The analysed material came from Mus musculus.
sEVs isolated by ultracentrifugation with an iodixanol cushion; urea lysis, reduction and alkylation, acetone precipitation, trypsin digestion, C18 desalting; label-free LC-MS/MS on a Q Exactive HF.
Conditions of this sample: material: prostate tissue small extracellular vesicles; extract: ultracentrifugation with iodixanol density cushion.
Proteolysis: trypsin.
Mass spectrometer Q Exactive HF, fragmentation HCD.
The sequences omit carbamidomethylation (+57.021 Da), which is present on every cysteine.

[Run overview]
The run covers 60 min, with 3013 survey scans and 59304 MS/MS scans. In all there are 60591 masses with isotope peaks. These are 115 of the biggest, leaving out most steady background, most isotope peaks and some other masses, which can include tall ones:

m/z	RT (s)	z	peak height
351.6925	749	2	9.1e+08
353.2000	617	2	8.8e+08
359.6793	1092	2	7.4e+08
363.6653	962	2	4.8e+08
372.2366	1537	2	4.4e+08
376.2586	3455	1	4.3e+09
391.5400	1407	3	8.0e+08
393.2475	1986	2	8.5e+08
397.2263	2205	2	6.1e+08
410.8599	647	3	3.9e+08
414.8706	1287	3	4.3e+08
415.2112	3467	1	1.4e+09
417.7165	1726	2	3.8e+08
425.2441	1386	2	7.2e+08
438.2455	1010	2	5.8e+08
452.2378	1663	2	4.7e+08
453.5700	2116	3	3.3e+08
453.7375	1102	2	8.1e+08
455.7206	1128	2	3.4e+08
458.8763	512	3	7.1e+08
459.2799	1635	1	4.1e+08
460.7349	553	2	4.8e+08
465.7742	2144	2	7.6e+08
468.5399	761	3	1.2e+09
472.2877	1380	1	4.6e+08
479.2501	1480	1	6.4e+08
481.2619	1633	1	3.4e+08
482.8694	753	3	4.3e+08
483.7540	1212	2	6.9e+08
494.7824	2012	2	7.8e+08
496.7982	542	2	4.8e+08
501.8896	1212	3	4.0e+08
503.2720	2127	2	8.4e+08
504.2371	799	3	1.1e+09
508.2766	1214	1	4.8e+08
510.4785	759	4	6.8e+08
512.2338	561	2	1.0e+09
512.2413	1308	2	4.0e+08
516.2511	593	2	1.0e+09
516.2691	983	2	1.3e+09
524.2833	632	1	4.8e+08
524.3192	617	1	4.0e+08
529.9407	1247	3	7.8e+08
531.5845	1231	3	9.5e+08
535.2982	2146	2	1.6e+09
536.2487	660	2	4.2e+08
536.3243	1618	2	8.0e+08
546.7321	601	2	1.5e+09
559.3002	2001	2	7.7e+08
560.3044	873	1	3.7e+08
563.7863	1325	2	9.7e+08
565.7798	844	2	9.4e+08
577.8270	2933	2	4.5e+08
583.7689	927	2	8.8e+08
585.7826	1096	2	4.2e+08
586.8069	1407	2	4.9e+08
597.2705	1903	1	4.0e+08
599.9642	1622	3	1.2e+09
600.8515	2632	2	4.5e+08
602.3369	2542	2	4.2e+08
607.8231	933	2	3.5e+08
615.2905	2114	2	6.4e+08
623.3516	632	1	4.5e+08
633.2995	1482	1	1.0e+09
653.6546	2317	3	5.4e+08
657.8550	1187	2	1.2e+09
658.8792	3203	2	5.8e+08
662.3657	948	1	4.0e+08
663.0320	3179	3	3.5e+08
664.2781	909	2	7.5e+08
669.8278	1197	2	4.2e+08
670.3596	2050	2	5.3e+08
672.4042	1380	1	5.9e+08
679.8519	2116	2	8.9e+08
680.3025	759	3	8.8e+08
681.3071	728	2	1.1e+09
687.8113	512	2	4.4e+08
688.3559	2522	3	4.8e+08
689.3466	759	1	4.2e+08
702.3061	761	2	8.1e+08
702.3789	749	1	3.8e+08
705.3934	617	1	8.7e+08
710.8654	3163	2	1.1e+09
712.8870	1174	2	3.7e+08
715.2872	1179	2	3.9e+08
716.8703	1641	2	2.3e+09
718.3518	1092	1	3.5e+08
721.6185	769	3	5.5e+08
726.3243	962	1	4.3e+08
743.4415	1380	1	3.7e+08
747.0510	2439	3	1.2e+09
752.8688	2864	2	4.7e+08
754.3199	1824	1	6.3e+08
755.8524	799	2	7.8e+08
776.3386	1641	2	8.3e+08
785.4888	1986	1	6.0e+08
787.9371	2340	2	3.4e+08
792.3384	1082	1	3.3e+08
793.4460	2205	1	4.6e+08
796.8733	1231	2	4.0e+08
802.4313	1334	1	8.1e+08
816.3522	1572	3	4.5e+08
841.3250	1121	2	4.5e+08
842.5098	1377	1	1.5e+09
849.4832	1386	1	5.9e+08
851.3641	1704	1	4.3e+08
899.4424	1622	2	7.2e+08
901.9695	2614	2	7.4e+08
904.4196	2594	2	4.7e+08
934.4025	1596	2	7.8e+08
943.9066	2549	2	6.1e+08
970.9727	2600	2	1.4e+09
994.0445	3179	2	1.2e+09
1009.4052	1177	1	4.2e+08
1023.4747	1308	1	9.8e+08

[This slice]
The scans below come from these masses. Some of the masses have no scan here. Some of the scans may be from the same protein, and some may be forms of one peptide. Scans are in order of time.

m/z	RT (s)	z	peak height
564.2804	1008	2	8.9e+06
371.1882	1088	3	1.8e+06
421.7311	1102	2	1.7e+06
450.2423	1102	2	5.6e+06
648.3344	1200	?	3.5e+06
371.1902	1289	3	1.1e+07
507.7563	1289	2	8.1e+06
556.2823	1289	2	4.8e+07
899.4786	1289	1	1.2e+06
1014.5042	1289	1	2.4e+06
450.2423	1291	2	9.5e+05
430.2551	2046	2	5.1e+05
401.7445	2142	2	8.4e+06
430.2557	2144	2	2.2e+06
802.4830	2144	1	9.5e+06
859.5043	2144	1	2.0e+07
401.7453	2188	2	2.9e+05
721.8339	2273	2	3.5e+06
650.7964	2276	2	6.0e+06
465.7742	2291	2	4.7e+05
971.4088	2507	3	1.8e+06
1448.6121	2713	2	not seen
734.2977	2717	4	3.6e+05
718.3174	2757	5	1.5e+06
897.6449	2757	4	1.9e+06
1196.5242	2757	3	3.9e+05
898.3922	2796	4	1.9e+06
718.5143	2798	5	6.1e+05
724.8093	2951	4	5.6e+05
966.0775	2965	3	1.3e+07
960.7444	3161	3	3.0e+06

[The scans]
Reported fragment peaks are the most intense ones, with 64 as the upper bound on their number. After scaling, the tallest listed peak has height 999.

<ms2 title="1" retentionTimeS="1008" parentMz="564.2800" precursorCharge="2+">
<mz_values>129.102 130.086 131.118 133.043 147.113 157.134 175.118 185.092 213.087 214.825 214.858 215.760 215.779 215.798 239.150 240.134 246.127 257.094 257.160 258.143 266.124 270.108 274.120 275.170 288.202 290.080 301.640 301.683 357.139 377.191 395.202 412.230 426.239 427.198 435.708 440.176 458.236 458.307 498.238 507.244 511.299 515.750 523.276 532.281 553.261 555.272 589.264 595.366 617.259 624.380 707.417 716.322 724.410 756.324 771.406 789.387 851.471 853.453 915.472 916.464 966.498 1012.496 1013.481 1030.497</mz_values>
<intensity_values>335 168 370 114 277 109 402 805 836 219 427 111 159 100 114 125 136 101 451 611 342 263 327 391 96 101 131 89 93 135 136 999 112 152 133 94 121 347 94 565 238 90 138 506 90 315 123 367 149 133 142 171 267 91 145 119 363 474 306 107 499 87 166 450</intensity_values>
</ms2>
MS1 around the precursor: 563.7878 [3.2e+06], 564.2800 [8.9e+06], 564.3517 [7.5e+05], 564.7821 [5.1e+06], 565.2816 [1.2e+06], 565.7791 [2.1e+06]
Best candidate: PDGSM(ox)LVHQK, confident
Ion assignments:
ion	m/z
y1-H2O	129.102
y1-NH3	130.086
y1	147.113
a2	185.092
b2	213.087
y2-H2O	257.160
y2-NH3	258.143
internal-HQ	266.124
b3	270.108
y2	275.170
b4	357.139
y3-NH3	395.202
y3	412.230
y8-CH4SO^2+	426.239
b8^2+	427.198
b5-CH4SO	440.176
y8^2+	458.236
y9-NH3^2+	507.244
y4	511.299
y9^2+	515.750
prec-CH4SO^2+	532.281
b6-CH4SO	553.261
prec-H2O^2+	555.272
a6	589.264
b6	617.259
y5	624.380
y6-CH4SO	707.417
b7	716.322
y6	771.406
b8-CH4SO	789.387
y8-CH4SO	851.471
y8	915.472
y9-CH4SO	966.498
y9-H2O	1012.496
y9-NH3	1013.481
y9	1030.497

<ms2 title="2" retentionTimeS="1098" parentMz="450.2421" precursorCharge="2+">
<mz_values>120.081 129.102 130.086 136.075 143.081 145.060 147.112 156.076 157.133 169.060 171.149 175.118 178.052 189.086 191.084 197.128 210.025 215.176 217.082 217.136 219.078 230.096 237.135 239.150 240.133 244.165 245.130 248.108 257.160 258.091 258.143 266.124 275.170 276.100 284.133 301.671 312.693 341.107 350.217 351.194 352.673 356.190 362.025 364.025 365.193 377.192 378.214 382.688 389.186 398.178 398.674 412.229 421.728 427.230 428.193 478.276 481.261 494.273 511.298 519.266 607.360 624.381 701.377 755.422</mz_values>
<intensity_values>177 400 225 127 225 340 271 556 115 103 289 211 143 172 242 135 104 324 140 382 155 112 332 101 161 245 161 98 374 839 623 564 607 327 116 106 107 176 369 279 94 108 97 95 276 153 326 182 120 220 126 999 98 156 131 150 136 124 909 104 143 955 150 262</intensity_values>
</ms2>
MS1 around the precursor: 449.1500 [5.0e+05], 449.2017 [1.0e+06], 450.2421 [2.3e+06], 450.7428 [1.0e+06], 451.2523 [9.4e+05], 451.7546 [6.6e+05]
Against scan 1, the neutral mass is about 228.08 Da lighter. Recurring here: scan 1's y1, y2, y3, y4 and y5. Moved by the same mass: scan 1's b6 to 389.186 (b4 here).
Best candidate: GSMLVHQK, confident
Ion assignments:
ion	m/z
y1-H2O	129.102
y1-NH3	130.086
b2	145.060
y1	147.112
internal-SM-CO	191.084
internal-ML-CO	217.136
internal-SM	219.078
internal-VH	237.135
internal-ML	245.130
a3	248.108
y2-H2O	257.160
b3-H2O	258.091
y2-NH3	258.143
internal-HQ	266.124
y2	275.170
b3	276.100
y5^2+	312.693
internal-LVH	350.217
internal-VHQ	365.193
b7^2+	377.192
y6^2+	378.214
b4	389.186
y3	412.229
y7^2+	421.728
internal-LVHQ	478.276
internal-MLVH	481.261
y4-NH3	494.273
y4	511.298
y5-NH3	607.360
y5	624.381
y6	755.422

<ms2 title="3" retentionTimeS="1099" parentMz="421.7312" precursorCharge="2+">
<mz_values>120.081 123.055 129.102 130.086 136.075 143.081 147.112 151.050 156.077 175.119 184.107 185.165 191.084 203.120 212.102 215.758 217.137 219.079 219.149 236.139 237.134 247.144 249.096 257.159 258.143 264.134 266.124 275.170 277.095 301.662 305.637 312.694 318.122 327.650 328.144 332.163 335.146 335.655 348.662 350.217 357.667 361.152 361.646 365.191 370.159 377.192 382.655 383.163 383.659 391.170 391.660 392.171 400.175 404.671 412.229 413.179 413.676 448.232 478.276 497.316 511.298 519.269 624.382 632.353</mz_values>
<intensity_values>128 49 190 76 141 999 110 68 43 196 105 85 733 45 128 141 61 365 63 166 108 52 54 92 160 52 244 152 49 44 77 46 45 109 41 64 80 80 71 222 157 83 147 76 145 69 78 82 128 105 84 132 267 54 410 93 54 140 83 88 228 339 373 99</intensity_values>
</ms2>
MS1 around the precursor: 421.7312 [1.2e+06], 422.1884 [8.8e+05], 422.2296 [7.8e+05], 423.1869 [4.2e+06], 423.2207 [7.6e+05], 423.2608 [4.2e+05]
Compared with scan 2, the neutral mass is about 57.02 Da lighter. The two peak together, so the shorter may have broken off the longer in the ion source. Recurring here: that scan's y1, y2, y3, y4, y5 and y5^2+. Shifted by that mass: that scan's b3 to 219.079 (b2 here), b4 to 332.163 (b3 here).
Best candidate: SMLVHQK, confident
Ion assignments:
ion	m/z
y1-H2O	129.102
y1-NH3	130.086
y1	147.112
a2	191.084
b2	219.079
y2-H2O	257.159
y2-NH3	258.143
y2	275.170
y5^2+	312.694
b3	332.163
internal-LVH	350.217
internal-VHQ	365.191
y3	412.229
internal-LVHQ	478.276
y4	511.298
y5	624.382

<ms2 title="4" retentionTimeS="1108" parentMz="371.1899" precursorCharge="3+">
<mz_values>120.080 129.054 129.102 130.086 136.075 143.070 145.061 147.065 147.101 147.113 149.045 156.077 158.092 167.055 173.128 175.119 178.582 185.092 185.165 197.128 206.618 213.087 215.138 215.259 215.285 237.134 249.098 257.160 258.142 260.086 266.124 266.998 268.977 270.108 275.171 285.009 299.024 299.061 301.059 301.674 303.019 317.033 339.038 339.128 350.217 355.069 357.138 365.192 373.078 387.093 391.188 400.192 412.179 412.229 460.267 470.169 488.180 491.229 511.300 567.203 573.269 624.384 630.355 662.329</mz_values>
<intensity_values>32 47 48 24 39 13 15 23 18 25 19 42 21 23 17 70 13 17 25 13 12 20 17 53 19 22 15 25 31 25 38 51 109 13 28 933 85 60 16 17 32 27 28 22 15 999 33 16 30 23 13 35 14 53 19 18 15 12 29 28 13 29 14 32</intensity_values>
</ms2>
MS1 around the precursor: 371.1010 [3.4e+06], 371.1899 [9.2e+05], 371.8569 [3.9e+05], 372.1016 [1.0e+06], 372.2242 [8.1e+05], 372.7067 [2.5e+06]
Compared with scan 1, the neutral mass is about 16.00 Da lighter. Recurring here: that scan's b2, b3, b4, y1, y2, y3, y4 and y5.
Best candidate: PDGSMLVHQK, probable
Ion assignments:
ion	m/z
y1-H2O	129.102
y1-NH3	130.086
y1	147.113
a2	185.092
y3^2+	206.618
b2	213.087
y2-H2O	257.160
y2-NH3	258.142
b3	270.108
y2	275.171
b4-H2O	339.128
b4	357.138
y3	412.229
b5-H2O	470.169
b5	488.180
y4	511.300
y5	624.384

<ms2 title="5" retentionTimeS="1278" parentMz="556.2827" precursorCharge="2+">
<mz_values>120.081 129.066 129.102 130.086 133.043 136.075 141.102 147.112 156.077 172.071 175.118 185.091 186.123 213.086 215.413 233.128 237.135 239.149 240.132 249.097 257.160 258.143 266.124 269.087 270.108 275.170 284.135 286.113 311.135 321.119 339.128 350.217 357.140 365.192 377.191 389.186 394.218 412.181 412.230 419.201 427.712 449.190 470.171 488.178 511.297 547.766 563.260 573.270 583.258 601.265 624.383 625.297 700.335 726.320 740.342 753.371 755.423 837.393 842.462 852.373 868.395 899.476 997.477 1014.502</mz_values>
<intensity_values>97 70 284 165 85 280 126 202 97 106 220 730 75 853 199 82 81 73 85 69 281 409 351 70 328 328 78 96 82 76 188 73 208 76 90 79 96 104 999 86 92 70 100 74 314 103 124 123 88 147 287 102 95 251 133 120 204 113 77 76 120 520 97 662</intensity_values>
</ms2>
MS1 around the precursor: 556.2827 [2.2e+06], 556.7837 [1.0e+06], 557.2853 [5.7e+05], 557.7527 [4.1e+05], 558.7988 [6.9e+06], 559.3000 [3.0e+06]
Same neutral mass as scan 4, in a different charge state, but 3 min later. Recurring here: scan 4's b3, b4, b5, y1, y2, y3, y4 and y5.
Best candidate: PDGSMLVHQK, confident
Ion assignments:
ion	m/z
y1-H2O	129.102
y1-NH3	130.086
y1	147.112
a2	185.091
b2	213.086
internal-VH	237.135
y2-H2O	257.160
y2-NH3	258.143
internal-HQ	266.124
b3	270.108
y2	275.170
b4-H2O	339.128
internal-LVH	350.217
b4	357.140
internal-VHQ	365.192
internal-GSML	389.186
y3-H2O	394.218
y3	412.230
b8^2+	419.201
b5-H2O	470.171
b5	488.178
y4	511.297
prec-NH3^2+	547.766
a6	573.270
b6-H2O	583.258
b6	601.265
y5	624.383
b7	700.335
y6	755.423
b8	837.393
y7	842.462
y8	899.476
y9-NH3	997.477
y9	1014.502

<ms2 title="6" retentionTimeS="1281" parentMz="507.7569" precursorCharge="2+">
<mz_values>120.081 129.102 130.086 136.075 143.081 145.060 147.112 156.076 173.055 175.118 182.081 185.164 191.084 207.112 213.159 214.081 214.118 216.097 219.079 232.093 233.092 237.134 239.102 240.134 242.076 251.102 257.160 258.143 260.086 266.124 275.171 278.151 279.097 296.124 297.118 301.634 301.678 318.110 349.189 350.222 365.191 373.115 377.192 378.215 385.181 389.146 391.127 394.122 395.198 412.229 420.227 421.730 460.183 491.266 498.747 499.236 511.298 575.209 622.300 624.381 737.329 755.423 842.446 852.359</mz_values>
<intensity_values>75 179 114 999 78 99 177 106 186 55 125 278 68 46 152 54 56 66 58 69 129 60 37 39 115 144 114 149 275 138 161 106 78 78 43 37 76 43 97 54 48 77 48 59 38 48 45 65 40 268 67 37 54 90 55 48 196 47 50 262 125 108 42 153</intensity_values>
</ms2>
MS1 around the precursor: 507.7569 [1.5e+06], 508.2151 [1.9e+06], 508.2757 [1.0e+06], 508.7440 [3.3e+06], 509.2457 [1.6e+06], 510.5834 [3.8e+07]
Against scan 4, the neutral mass is about 97.05 Da lighter. The peaks in common include that scan's y1, y2, y3, y4 and y5. Shifted by that mass: scan 4's b3 to 173.055 (b2 here), b4 to 260.086 (b3 here), b5 to 391.127 (b4 here).
Best candidate: DGSMLVHQK, confident
Ion assignments:
ion	m/z
y1-H2O	129.102
y1-NH3	130.086
a2	145.060
y1	147.112
b2	173.055
a3	232.093
b3-H2O	242.076
y2-H2O	257.160
y2-NH3	258.143
b3	260.086
y2	275.171
internal-VHQ	365.191
b4-H2O	373.115
y6^2+	378.215
b4	391.127
y3	412.229
y7^2+	421.730
prec-H2O^2+	498.747
prec-NH3^2+	499.236
y4	511.298
y5	624.381
y6	755.423
y7	842.446

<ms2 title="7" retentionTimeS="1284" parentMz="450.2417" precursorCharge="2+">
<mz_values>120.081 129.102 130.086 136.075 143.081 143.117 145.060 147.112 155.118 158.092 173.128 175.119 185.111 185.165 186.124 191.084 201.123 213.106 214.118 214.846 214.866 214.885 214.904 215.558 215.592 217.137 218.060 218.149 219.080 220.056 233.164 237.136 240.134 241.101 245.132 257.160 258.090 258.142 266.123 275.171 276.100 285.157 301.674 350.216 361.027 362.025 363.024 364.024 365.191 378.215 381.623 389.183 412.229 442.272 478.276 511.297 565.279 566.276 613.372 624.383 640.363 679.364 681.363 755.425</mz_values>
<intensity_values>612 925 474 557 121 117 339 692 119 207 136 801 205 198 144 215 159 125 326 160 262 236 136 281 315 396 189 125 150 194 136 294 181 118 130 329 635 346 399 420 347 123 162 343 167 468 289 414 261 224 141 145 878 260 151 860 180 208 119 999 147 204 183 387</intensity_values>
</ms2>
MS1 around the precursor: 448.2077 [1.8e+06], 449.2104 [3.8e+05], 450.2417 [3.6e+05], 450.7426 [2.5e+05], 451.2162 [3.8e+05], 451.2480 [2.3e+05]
Same precursor as scan 2, but 3 min later. The peaks in common include that scan's b4, y1, y2, y3, y4, y5, y6 and y6^2+.
Best candidate: GSMLVHQK, confident
Ion assignments:
ion	m/z
y1-H2O	129.102
y1-NH3	130.086
b2	145.060
y1	147.112
y2-H2O	257.160
b3-H2O	258.090
y2-NH3	258.142
y2	275.171
b3	276.100
internal-LVH	350.216
internal-VHQ	365.191
y6^2+	378.215
b4	389.183
y3	412.229
internal-LVHQ	478.276
y4	511.297
y5	624.383
y6	755.425

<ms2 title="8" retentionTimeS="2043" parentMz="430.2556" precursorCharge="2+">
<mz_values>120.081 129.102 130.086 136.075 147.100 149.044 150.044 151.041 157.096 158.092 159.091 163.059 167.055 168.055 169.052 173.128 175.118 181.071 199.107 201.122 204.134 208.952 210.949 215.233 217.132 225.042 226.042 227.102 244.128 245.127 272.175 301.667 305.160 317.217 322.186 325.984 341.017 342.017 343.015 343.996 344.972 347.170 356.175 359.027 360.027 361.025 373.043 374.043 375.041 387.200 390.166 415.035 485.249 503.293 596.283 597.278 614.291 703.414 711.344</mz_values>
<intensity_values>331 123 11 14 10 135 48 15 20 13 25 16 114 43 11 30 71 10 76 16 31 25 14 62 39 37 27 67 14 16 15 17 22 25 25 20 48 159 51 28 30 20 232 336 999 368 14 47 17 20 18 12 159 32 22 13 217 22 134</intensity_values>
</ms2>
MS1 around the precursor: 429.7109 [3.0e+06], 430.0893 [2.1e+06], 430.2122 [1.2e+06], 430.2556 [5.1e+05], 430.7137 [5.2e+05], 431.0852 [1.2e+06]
Best candidate: GVTVWLGK, possible
Ion assignments:
ion	m/z
a2	129.102
y1-NH3	130.086
b2	157.096
imm. W	159.091
y2	204.134
y3	317.217
y4	503.293
y6	703.414

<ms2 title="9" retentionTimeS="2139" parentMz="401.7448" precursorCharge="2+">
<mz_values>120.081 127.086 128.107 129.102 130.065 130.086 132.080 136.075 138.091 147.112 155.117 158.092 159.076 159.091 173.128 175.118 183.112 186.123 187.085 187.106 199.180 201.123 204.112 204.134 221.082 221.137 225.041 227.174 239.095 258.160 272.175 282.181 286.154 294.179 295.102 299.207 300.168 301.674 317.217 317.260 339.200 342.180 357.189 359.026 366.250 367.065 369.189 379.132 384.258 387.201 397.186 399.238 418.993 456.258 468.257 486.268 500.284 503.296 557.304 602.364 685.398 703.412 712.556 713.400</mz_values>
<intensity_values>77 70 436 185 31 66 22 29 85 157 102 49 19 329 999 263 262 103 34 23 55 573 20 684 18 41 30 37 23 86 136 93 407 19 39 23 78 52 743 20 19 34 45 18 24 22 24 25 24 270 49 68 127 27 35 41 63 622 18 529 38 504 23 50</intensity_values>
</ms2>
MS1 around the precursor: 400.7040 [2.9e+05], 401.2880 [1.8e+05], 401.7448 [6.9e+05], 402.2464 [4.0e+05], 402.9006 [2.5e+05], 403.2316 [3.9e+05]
Best candidate: VTVWLGK, confident
Ion assignments:
ion	m/z
y1-H2O	129.102
y1-NH3	130.086
y1	147.112
imm. W	159.091
a2	173.128
b2-H2O	183.112
y2-H2O	186.123
y2-NH3	187.106
b2	201.123
y2	204.134
internal-VW-CO	258.160
internal-WL-CO	272.175
b3-H2O	282.181
internal-VW	286.154
y3-H2O	299.207
internal-WL	300.168
y3	317.217
internal-WLG	357.189
internal-TVW-H2O	369.189
internal-TVW	387.201
internal-VWL	399.238
internal-VWLG	456.258
b4-H2O	468.257
b4	486.268
internal-TVWL	500.284
y4	503.296
y5	602.364
y6-H2O	685.398
y6	703.412

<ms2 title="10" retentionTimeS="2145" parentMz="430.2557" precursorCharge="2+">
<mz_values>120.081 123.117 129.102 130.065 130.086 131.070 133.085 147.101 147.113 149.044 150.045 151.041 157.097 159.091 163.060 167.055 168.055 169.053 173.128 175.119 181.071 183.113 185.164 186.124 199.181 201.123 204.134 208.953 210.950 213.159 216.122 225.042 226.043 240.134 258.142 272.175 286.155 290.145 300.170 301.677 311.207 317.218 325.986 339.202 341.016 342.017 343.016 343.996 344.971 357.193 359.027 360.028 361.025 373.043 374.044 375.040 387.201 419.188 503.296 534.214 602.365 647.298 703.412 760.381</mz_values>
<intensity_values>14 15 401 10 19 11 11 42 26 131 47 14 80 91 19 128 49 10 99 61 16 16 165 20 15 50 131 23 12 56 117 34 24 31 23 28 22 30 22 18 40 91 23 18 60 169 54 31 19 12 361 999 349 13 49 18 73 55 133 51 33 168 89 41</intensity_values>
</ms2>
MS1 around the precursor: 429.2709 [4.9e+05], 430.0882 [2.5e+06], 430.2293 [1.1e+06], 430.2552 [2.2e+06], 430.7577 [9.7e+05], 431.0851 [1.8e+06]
Compared with scan 9, the neutral mass is about 57.02 Da heavier. Recurring here: that scan's y1, y2, y3, y4, y5 and y6. Moved by the same mass: that scan's b2 to 258.142 (b3 here).
Best candidate: GVTVWLGK, confident
Ion assignments:
ion	m/z
a2	129.102
y1-NH3	130.086
y1	147.113
b2	157.097
imm. W	159.091
y2-H2O	186.124
y2	204.134
b3-H2O	240.134
b3	258.142
y3	317.218
b4-H2O	339.202
internal-WLG	357.193
internal-TVW	387.201
y4	503.296
y5	602.365
y6	703.412

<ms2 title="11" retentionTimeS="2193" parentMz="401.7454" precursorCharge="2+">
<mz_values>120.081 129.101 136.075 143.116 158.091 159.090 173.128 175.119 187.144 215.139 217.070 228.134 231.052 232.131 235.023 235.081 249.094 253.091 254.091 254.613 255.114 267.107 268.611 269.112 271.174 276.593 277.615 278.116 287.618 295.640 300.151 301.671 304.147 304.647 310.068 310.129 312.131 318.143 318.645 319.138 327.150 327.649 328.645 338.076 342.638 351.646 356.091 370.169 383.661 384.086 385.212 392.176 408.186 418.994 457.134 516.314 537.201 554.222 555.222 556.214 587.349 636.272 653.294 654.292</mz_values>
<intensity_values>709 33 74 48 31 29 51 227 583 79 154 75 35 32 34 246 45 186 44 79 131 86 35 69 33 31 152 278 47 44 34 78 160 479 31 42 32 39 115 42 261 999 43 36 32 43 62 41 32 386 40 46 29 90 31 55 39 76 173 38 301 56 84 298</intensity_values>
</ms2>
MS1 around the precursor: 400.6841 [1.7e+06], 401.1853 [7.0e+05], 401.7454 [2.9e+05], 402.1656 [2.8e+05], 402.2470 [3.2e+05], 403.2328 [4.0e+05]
Best candidate: VTVWLGK, unlikely; alternatively TIADIIR selected as M+1, unlikely
Ion assignments, assuming the first:
ion	m/z
y1-H2O	129.101
imm. W	159.090
a2	173.128

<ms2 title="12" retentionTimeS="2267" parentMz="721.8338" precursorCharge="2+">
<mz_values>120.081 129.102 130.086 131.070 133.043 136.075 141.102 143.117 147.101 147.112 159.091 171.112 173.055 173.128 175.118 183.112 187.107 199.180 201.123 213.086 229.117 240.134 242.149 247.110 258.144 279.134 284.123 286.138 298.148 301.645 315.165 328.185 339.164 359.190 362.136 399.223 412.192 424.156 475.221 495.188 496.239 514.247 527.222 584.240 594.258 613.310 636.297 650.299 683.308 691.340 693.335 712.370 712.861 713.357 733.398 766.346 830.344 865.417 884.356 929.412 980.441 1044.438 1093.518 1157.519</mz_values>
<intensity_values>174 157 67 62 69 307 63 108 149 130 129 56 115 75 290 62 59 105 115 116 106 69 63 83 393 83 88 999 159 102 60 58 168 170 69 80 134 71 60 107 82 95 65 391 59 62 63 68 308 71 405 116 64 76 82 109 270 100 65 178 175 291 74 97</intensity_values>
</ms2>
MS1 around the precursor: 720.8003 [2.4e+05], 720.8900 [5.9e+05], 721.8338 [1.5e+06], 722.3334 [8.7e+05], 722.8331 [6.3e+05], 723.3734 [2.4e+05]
Best candidate: DGLLDVM(ox)VGDNHAA, confident
Ion assignments:
ion	m/z
internal-GL-CO	143.117
internal-GL	171.112
b2	173.055
internal-LD-CO	201.123
internal-LD	229.117
internal-VM(ox)	247.110
a3	258.144
b3	286.138
y3	298.148
internal-LDV	328.185
internal-DVM(ox)	362.136
b4	399.223
y4	412.192
internal-GDNH	424.156
internal-LDVM(ox)	475.221
b5-H2O	496.239
b5	514.247
y5	527.222
y6	584.240
b6	613.310
y7	683.308
y8-CH4SO	766.346
y8	830.344
y9-CH4SO	865.417
y9	929.412
y10-CH4SO	980.441
y10	1044.438
y11-CH4SO	1093.518
y11	1157.519

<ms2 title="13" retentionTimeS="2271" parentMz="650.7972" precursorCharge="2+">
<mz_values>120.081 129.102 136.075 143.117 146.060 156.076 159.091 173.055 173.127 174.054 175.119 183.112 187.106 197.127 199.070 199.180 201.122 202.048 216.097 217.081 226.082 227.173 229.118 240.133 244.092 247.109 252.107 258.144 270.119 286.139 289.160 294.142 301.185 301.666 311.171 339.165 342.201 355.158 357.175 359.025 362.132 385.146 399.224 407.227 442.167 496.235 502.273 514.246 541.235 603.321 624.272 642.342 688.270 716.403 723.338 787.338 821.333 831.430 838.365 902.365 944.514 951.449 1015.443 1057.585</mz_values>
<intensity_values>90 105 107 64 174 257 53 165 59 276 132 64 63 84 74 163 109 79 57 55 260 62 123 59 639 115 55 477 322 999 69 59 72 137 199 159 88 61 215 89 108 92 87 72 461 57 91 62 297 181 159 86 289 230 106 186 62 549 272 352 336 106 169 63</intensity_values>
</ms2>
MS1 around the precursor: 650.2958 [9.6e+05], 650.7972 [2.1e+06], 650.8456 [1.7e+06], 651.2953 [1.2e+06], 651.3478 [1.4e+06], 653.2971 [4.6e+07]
Compared with scan 12, this peptide measures about 142.07 Da lighter. Recurring here: scan 12's b2, b3, b4 and b5. Shifted by that mass: that scan's y3 to 156.076 (y1 here), y4 to 270.119 (y2 here), y5 to 385.146 (y3 here), y6 to 442.167 (y4 here), y7 to 541.235 (y5 here).
Best candidate: DGLLDVM(ox)VGDNH, confident
Ion assignments:
ion	m/z
y1	156.076
b2	173.055
y2-H2O	252.107
a3	258.144
y2	270.119
b3	286.139
internal-LLD	342.201
y3	385.146
b4	399.224
y4	442.167
b5-H2O	496.235
b5	514.246
y5	541.235
y6-CH4SO	624.272
y6	688.270
y7-CH4SO	723.338
y7	787.338
y8-CH4SO	838.365
y8	902.365
y9-CH4SO	951.449
y9	1015.443

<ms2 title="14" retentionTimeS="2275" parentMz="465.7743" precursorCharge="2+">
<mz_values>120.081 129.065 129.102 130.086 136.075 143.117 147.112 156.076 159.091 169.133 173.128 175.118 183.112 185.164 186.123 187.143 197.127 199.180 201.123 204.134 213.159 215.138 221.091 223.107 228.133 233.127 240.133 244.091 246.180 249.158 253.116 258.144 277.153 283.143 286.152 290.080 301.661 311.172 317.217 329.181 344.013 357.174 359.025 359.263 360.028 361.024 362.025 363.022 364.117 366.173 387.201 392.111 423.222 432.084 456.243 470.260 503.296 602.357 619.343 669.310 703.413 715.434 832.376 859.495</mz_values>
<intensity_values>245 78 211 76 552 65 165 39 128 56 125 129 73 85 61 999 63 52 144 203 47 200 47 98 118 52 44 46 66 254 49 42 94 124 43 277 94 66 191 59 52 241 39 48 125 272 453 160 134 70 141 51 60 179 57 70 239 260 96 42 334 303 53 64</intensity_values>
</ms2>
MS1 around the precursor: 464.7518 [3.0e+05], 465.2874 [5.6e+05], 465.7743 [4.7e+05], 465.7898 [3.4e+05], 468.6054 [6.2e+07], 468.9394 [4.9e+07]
Compared with scan 10, this peptide measures about 71.04 Da heavier. Recurring here: scan 10's y1, y2, y3, y4 and y6. Shifted by that mass: scan 10's b2 to 228.133 (b3 here), b3 to 329.181 (b4 here).
Best candidate: AGVTVWLGK, confident
Ion assignments:
ion	m/z
b2	129.065
y1-H2O	129.102
y1-NH3	130.086
y1	147.112
imm. W	159.091
y2-H2O	186.123
y2	204.134
b3	228.133
internal-GVT-H2O	240.133
internal-GVT	258.144
b4-H2O	311.172
y3	317.217
b4	329.181
internal-TVW	387.201
y4	503.296
y6	703.413
y8	859.495

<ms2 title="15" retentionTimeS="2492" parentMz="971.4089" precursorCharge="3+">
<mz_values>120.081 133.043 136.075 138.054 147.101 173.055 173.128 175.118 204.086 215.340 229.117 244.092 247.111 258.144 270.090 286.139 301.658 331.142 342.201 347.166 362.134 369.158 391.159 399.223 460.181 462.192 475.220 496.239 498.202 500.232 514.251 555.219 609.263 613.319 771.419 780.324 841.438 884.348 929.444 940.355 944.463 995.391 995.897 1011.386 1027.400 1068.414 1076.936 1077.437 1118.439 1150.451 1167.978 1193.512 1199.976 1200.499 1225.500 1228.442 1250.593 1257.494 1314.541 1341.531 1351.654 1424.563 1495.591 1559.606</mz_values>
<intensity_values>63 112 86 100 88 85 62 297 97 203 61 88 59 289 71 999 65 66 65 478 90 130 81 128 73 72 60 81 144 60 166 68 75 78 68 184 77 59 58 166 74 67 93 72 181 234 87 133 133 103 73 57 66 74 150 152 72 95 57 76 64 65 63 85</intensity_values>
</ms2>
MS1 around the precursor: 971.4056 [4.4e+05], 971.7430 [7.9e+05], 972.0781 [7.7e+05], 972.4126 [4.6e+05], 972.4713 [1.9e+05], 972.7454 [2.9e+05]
Against scan 12, the neutral mass is about 1469.55 Da heavier. Recurring here: scan 12's b2, b3, b4, b5 and b6.
Best candidate: DGLLDVM(ox)VGDNHAAM(ox)LCGACGNFDGDR, confident
Ion assignments:
ion	m/z
imm. F	120.081
imm. C(cam)	133.043
b2	173.055
y1	175.118
internal-LD	229.117
internal-VM(ox)	247.111
a3	258.144
b3	286.139
internal-LCG	331.142
internal-LLD	342.201
y3	347.166
internal-DVM(ox)	362.134
b4	399.223
y4	462.192
internal-LDVM(ox)	475.220
b5-H2O	496.239
b5	514.251
y5	609.263
b6	613.319
y7	780.324
y16^2+	884.348
y8	940.355
y19-CH4SO^2+	995.391
y19-CH4SO^2+ M+1	995.897
y9	1011.386
y19^2+	1027.400
y10	1068.414
y20^2+	1076.936
y20^2+ M+1	1077.437
y21^2+	1150.451
y22-CH4SO^2+	1167.978
y22^2+	1199.976
y23-CH4SO^2+	1225.500
y11	1228.442
y23^2+	1257.494
y12	1341.531
y13-CH4SO	1424.563
y14	1559.606

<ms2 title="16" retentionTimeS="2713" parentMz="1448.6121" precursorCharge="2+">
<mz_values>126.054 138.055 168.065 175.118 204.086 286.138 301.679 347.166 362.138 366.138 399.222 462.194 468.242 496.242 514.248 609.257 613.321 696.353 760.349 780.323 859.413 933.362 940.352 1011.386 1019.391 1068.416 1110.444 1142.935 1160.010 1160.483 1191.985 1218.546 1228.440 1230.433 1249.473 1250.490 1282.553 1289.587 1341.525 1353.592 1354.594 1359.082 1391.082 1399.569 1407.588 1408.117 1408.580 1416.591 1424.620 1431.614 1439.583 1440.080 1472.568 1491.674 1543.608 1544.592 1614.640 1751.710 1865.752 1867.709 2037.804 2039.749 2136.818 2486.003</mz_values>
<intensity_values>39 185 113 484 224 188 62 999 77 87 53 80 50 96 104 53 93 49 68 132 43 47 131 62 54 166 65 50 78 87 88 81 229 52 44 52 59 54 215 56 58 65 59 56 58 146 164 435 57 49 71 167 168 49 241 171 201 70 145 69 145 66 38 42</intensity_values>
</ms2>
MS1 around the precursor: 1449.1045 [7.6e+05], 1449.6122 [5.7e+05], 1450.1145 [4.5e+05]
Relative to scan 15, this peptide measures about 16.00 Da lighter. Recurring here: scan 15's y4, y5, y7, y8, y9, y10, y11 and y12. Shifted by that mass, divided by the ion's charge: scan 15's y14 to 1543.608, y19^2+ to 1019.391, y22^2+ to 1191.985.
Best candidate: DGLLDVM(ox)VGDNHAAMLCGACGNFDGDR, confident
Ion assignments:
ion	m/z
y1	175.118
b3	286.138
y3	347.166
internal-DVM(ox)	362.138
b4	399.222
y4	462.194
b5-H2O	496.242
b5	514.248
y5	609.257
b6	613.321
b7-CH4SO	696.353
b7	760.349
y7	780.323
b8	859.413
y17^2+	933.362
y8	940.352
y9	1011.386
y19^2+	1019.391
y10	1068.416
y22^2+	1191.985
y11	1228.440
b12	1282.553
y12	1341.525
b13	1353.592
b13 M+1	1354.594
y26-CH4SO^2+	1359.082
y26^2+	1391.082
b14	1424.620
prec-H2O^2+	1439.583
prec-NH3^2+	1440.080
y13	1472.568
b15-CH4SO	1491.674
y14	1543.608
y15	1614.640
y16	1751.710
y17	1865.752
y19	2037.804

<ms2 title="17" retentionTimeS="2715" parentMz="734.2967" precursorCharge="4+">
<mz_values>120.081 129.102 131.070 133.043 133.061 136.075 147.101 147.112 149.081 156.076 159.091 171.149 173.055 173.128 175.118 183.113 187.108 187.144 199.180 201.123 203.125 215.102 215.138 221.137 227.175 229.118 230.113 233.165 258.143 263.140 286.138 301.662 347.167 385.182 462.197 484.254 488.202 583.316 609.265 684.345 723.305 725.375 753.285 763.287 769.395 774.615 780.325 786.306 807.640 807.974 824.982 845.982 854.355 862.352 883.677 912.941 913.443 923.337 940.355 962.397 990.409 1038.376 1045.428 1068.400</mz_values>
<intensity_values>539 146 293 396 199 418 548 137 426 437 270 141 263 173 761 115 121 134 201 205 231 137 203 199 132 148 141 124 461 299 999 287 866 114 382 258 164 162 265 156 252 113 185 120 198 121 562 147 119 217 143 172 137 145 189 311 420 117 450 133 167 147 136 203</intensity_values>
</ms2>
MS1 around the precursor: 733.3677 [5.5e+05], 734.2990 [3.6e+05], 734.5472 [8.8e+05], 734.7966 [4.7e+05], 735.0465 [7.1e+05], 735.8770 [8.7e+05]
Compared with scan 15, this peptide measures about 21.95 Da heavier. The peaks in common include scan 15's b2, b3, y1, y3, y4, y5, y7 and y8. Moved by the same mass, divided by the ion's charge: scan 15's y19^2+ to 1038.376.
Best candidate: DGLLDVM(ox)VGDNHAAMLCGACGNFDGDR plus a calcium ion in place of two protons (+37.947 Da), site not determined, likely; alternatively DGLLDVMVGDNHAAM(ox)LCGACGNFDGDR + a calcium ion in place of two protons (+37.947 Da) (site open), unlikely
Ion assignments, assuming the first:
ion	m/z
imm. F	120.081
imm. C(cam)	133.043
b2	173.055
y1	175.118
internal-DV-CO	187.108
internal-LL-CO	199.180
internal-LD-CO	201.123
internal-DV	215.102
internal-LL	227.175
internal-LD	229.118
a3	258.143
b3	286.138
y3	347.167
y4	462.197
y5	609.265
y6	723.305
y21^3+	774.615
y7	780.325
y22^3+	807.640
y22^3+ M+1	807.974
y23^3+	845.982
y24^3+	883.677
y8-NH3	923.337
y8	940.355
b18^2+	962.397
y19^2+	1038.376

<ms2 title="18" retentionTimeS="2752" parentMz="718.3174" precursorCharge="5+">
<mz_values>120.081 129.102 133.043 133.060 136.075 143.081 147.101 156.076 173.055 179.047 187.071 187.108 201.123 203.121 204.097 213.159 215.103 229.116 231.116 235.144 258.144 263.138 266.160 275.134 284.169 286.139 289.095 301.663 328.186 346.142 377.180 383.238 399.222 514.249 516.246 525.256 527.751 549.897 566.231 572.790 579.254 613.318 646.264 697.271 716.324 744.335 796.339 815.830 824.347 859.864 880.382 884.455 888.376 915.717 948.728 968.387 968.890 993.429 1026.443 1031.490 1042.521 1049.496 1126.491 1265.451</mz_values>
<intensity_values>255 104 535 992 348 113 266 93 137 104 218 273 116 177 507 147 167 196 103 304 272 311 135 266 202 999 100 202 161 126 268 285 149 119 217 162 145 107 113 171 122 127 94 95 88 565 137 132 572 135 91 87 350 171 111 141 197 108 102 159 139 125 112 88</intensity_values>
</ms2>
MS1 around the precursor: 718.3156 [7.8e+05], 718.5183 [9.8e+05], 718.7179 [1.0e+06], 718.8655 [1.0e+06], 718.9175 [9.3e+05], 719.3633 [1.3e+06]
Against scan 15, this peptide measures about 675.35 Da heavier. The peaks in common include scan 15's b2, b3, b4, b5 and b6.
Best candidate: DGLLDVMVGDNHAAMLCGACGNFDGDRNNDVHK, probable
Ion assignments:
ion	m/z
imm. F	120.081
y1-H2O	129.102
imm. C(cam)	133.043
b2	173.055
a3	258.144
y2-H2O	266.160
y2	284.169
b3	286.139
internal-CGA	289.095
internal-LDV	328.186
internal-DVM	346.142
y3	383.238
b4	399.222
b5	514.249
y9^2+	527.751
y14^3+	549.897
b6	613.318
y13^2+	744.335
y14-NH3^2+	815.830
y14^2+	824.347
y15^2+	859.864
y16^2+	888.376
y25^3+	915.717
y26^3+	948.728
y17^2+	968.387
y17^2+ M+1	968.890

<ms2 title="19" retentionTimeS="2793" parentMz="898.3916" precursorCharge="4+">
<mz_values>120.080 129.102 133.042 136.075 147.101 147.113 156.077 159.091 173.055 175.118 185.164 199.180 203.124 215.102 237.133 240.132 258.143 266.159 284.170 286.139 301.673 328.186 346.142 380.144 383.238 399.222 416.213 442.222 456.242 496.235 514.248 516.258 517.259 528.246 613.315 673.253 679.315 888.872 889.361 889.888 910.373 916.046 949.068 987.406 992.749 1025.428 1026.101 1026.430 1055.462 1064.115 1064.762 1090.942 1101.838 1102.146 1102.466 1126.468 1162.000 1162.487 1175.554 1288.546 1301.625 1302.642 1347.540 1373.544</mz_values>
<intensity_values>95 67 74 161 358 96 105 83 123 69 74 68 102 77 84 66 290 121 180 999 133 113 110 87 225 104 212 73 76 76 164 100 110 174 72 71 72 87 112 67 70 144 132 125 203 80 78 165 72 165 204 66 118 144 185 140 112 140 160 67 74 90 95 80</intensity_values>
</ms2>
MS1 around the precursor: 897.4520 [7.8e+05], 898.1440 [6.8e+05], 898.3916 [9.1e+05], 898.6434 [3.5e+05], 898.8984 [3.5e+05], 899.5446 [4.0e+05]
Best candidate: DGLLDVMVGDNHAAMLCGACGNFDGDRN(deam)NDVHK selected as M+2, possible; alternatively DGLLDVMVGDNHAAMLCGACGNFDGDRNN(deam)DVHK selected as M+2, possible
Ion assignments, assuming the first:
ion	m/z
imm. F	120.080
y1-H2O	129.102
imm. C(cam)	133.042
y1	147.113
b2	173.055
internal-DV	215.102
internal-VH	237.133
a3	258.143
y2-H2O	266.159
y2	284.170
b3	286.139
internal-LDV	328.186
internal-DVM	346.142
y3	383.238
b4	399.222
y7^2+	442.222
b5-H2O	496.235
b5	514.248
y9^2+	528.246
b6	613.315
y16^2+	888.872
y25^3+	916.046
y26^3+	949.068
y27^3+	992.749
y18^2+	1025.428
y29^3+	1064.115
y19^2+	1090.942
b31^3+	1102.466
y20^2+	1126.468
y21^2+	1162.000
y25^2+	1373.544

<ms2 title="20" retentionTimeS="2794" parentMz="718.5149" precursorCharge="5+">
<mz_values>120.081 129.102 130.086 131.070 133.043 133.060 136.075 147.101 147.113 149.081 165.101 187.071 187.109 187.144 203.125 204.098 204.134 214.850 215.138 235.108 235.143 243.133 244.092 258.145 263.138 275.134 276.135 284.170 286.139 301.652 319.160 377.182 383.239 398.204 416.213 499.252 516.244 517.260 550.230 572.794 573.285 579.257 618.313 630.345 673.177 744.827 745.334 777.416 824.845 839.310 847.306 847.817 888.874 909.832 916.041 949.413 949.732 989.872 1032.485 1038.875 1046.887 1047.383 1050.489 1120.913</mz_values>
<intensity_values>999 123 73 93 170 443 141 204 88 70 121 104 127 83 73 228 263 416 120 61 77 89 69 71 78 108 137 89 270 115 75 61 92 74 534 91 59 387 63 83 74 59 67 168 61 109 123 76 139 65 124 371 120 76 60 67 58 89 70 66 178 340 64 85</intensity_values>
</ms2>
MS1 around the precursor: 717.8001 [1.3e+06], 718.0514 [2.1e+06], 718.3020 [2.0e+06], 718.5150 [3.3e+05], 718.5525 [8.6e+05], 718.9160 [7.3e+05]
Best candidate: DGLLDVMVGDNHAAMLCGACGNFDGDRN(deam)NDVHK, unlikely; alternatively DGLLDVMVGDNHAAMLCGACGNFDGDRNN(deam)DVHK, unlikely; alternatively DGLLDVMVGDNHAAMLCGACGN(deam)FDGDRNNDVHK, unlikely
Ion assignments, assuming the first:
ion	m/z
imm. F	120.081
y1-H2O	129.102
y1-NH3	130.086
imm. C(cam)	133.043
y1	147.113
a3	258.145
y2	284.170
b3	286.139
y3	383.239
y14^3+	550.230
y13^2+	744.827
y13^2+ M+1	745.334
y14^2+	824.845
y16^2+	888.874
y25^3+	916.041

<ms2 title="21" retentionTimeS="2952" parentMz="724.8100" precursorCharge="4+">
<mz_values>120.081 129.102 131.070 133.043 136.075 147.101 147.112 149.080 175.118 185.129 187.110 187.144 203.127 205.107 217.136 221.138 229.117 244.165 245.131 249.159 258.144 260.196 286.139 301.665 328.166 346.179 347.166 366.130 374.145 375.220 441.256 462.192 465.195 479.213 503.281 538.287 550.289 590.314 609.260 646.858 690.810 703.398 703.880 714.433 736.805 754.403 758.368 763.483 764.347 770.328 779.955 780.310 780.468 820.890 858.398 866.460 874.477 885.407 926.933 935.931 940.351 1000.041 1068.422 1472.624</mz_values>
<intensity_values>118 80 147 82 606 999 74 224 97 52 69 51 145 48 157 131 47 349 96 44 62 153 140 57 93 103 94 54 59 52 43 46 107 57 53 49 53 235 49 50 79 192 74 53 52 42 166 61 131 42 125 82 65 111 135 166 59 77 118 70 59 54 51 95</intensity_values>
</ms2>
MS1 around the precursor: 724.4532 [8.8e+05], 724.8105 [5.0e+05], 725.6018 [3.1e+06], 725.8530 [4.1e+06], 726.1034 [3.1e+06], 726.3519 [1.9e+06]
Best candidate: DGLLDVM(ox)VGDNHAAMLCGACGNFDGDR, possible; alternatively DGLLDVMVGDNHAAM(ox)LCGACGNFDGDR, possible
Ion assignments, assuming the first:
ion	m/z
imm. F	120.081
imm. C(cam)	133.043
y1	175.118
a3	258.144
b3	286.139
y3	347.166
y4	462.192
y5	609.260
y8	940.351
y10	1068.422

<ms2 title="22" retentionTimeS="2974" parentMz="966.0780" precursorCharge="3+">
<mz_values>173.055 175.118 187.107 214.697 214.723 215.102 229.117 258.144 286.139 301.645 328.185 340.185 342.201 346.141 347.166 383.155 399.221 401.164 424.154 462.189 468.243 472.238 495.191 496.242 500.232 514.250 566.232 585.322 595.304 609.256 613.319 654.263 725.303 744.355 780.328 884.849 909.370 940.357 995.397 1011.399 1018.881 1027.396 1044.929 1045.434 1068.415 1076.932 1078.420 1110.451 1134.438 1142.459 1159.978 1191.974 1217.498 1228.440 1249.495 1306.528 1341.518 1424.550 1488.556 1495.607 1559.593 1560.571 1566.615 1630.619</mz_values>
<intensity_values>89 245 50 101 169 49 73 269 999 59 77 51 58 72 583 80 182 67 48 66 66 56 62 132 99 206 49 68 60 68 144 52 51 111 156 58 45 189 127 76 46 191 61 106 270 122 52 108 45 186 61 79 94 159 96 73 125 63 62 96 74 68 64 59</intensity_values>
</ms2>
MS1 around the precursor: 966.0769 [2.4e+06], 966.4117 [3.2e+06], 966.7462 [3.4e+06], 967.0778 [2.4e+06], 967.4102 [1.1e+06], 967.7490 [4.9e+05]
The same neutral mass as scan 16, in a different charge state, but 4 min later. A modification may sit on another residue here, which would move the fragments between the two sites. The peaks in common include scan 16's y5, y7, y8, y9, y10, y11, y12 and y22^2+.
Best candidate: DGLLDVMVGDNHAAM(ox)LCGACGNFDGDR, confident
Ion assignments:
ion	m/z
b2	173.055
y1	175.118
internal-DV-CO	187.107
internal-DV	215.102
internal-LD	229.117
a3	258.144
b3	286.139
internal-LDV	328.185
internal-LLD	342.201
internal-DVM	346.141
y3	347.166
b4	399.221
internal-GDNH	424.154
y4	462.189
b5-H2O	496.242
b5	514.250
a6	585.322
b6-H2O	595.304
y5	609.256
b6	613.319
b7	744.355
y7	780.328
y8	940.357
y19-CH4SO^2+	995.397
y9	1011.399
y19-NH3^2+	1018.881
y19^2+	1027.396
y20-CH4SO^2+	1044.929
y20-CH4SO^2+ M+1	1045.434
y10	1068.415
y20^2+	1076.932
y21-CH4SO^2+	1110.451
y21^2+	1142.459
y22-CH4SO^2+	1159.978
y22^2+	1191.974
y23-CH4SO^2+	1217.498
y11	1228.440
y23^2+	1249.495
y12	1341.518
y13	1488.556
y14-CH4SO	1495.607
y14	1559.593
y15	1630.619

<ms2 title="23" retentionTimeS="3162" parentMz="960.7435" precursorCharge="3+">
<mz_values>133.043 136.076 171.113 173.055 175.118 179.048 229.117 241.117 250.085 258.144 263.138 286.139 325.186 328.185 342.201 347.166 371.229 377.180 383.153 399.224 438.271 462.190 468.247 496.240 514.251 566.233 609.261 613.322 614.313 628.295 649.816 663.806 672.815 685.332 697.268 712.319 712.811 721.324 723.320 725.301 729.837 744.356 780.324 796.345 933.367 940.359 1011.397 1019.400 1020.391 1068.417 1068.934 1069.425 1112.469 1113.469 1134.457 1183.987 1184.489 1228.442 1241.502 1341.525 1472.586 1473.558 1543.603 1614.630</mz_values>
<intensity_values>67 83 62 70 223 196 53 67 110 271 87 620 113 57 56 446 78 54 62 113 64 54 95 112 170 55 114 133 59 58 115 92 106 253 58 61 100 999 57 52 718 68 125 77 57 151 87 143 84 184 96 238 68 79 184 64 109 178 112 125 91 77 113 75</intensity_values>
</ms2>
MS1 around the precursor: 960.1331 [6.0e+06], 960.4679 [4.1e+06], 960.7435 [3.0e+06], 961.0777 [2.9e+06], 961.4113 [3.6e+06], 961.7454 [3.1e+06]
Against scan 16, this peptide measures about 16.00 Da lighter. The peaks in common include scan 16's y10, y11, y12, y13, y14, y15, y17^2+ and y19^2+. Moved by the same mass, divided by the ion's charge: that scan's b7 to 744.356, y22^2+ to 1183.987.
Best candidate: DGLLDVMVGDNHAAMLCGACGNFDGDR, confident
Ion assignments:
ion	m/z
imm. C(cam)	133.043
internal-GL	171.113
b2	173.055
y1	175.118
internal-LD	229.117
a3	258.144
b3	286.139
internal-LDV	328.185
internal-LLD	342.201
y3	347.166
a4	371.229
b4	399.224
y4	462.190
b5-H2O	496.240
b5	514.251
y5	609.261
b6	613.322
b7	744.356
y7	780.324
y17^2+	933.367
y8	940.359
y9	1011.397
y19^2+	1019.400
y10	1068.417
y20^2+	1068.934
y10 M+1	1069.425
y21^2+	1134.457
y22^2+	1183.987
y22^2+ M+1	1184.489
y11	1228.442
y23^2+	1241.502
y12	1341.525
y13	1472.586
y14	1543.603
y15	1614.630

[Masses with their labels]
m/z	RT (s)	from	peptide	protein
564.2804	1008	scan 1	PDGSM(ox)LVHQK	Fcgbpl1
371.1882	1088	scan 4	PDGSMLVHQK	Fcgbpl1
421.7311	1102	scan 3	SMLVHQK	Fcgbpl1
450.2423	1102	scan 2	GSMLVHQK	Fcgbpl1
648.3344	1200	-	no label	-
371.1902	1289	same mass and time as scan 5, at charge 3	PDGSMLVHQK	Fcgbpl1
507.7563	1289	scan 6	DGSMLVHQK	Fcgbpl1
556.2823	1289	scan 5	PDGSMLVHQK	Fcgbpl1
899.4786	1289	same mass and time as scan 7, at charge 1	GSMLVHQK	Fcgbpl1
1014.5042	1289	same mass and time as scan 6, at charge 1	DGSMLVHQK	Fcgbpl1
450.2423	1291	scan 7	GSMLVHQK	Fcgbpl1
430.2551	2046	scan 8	GVTVWLGK (only a guess)	Fcgbpl1, if the peptide is right
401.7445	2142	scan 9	VTVWLGK	Fcgbpl1
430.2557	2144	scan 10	GVTVWLGK	Fcgbpl1
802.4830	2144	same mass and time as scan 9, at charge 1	VTVWLGK	Fcgbpl1
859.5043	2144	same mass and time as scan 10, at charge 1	GVTVWLGK	Fcgbpl1
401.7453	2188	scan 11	VTVWLGK (only a guess)	Fcgbpl1, if the peptide is right
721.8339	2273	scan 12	DGLLDVM(ox)VGDNHAA	Fcgbpl1
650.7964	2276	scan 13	DGLLDVM(ox)VGDNH	Fcgbpl1
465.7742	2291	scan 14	AGVTVWLGK	Fcgbpl1
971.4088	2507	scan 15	DGLLDVM(ox)VGDNHAAM(ox)LCGACGNFDGDR	Fcgbpl1
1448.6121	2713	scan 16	DGLLDVM(ox)VGDNHAAMLCGACGNFDGDR	Fcgbpl1
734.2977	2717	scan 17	DGLLDVM(ox)VGDNHAAMLCGACGNFDGDR with a calcium ion in place of two protons (+37.947 Da) (unlocalised) (site uncertain)	Fcgbpl1
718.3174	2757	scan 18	DGLLDVMVGDNHAAMLCGACGNFDGDRNNDVHK	Fcgbpl1
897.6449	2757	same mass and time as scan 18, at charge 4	DGLLDVMVGDNHAAMLCGACGNFDGDRNNDVHK	Fcgbpl1
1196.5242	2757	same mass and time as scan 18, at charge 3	DGLLDVMVGDNHAAMLCGACGNFDGDRNNDVHK	Fcgbpl1
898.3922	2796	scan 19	DGLLDVMVGDNHAAMLCGACGNFDGDRN(deam)NDVHK selected as M+2 (uncertain)	Fcgbpl1
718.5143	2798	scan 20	DGLLDVMVGDNHAAMLCGACGNFDGDRN(deam)NDVHK (site uncertain)	Fcgbpl1
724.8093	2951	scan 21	DGLLDVM(ox)VGDNHAAMLCGACGNFDGDR (site uncertain)	Fcgbpl1
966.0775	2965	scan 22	DGLLDVMVGDNHAAM(ox)LCGACGNFDGDR	Fcgbpl1
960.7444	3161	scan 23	DGLLDVMVGDNHAAMLCGACGNFDGDR	Fcgbpl1

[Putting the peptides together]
- Scans 1, 2, 3, 4, 5, 6, 7, 9, 10, 12, 13, 14, 15, 16, 17, 18, 19, 20, 21, 22 and 23: 11 peptides of Mucin-2 (Fcgbpl1, E9PVG8). These scans cover residues 2510-2561 of its 2581 residues. Scans 8 and 11 may belong here too.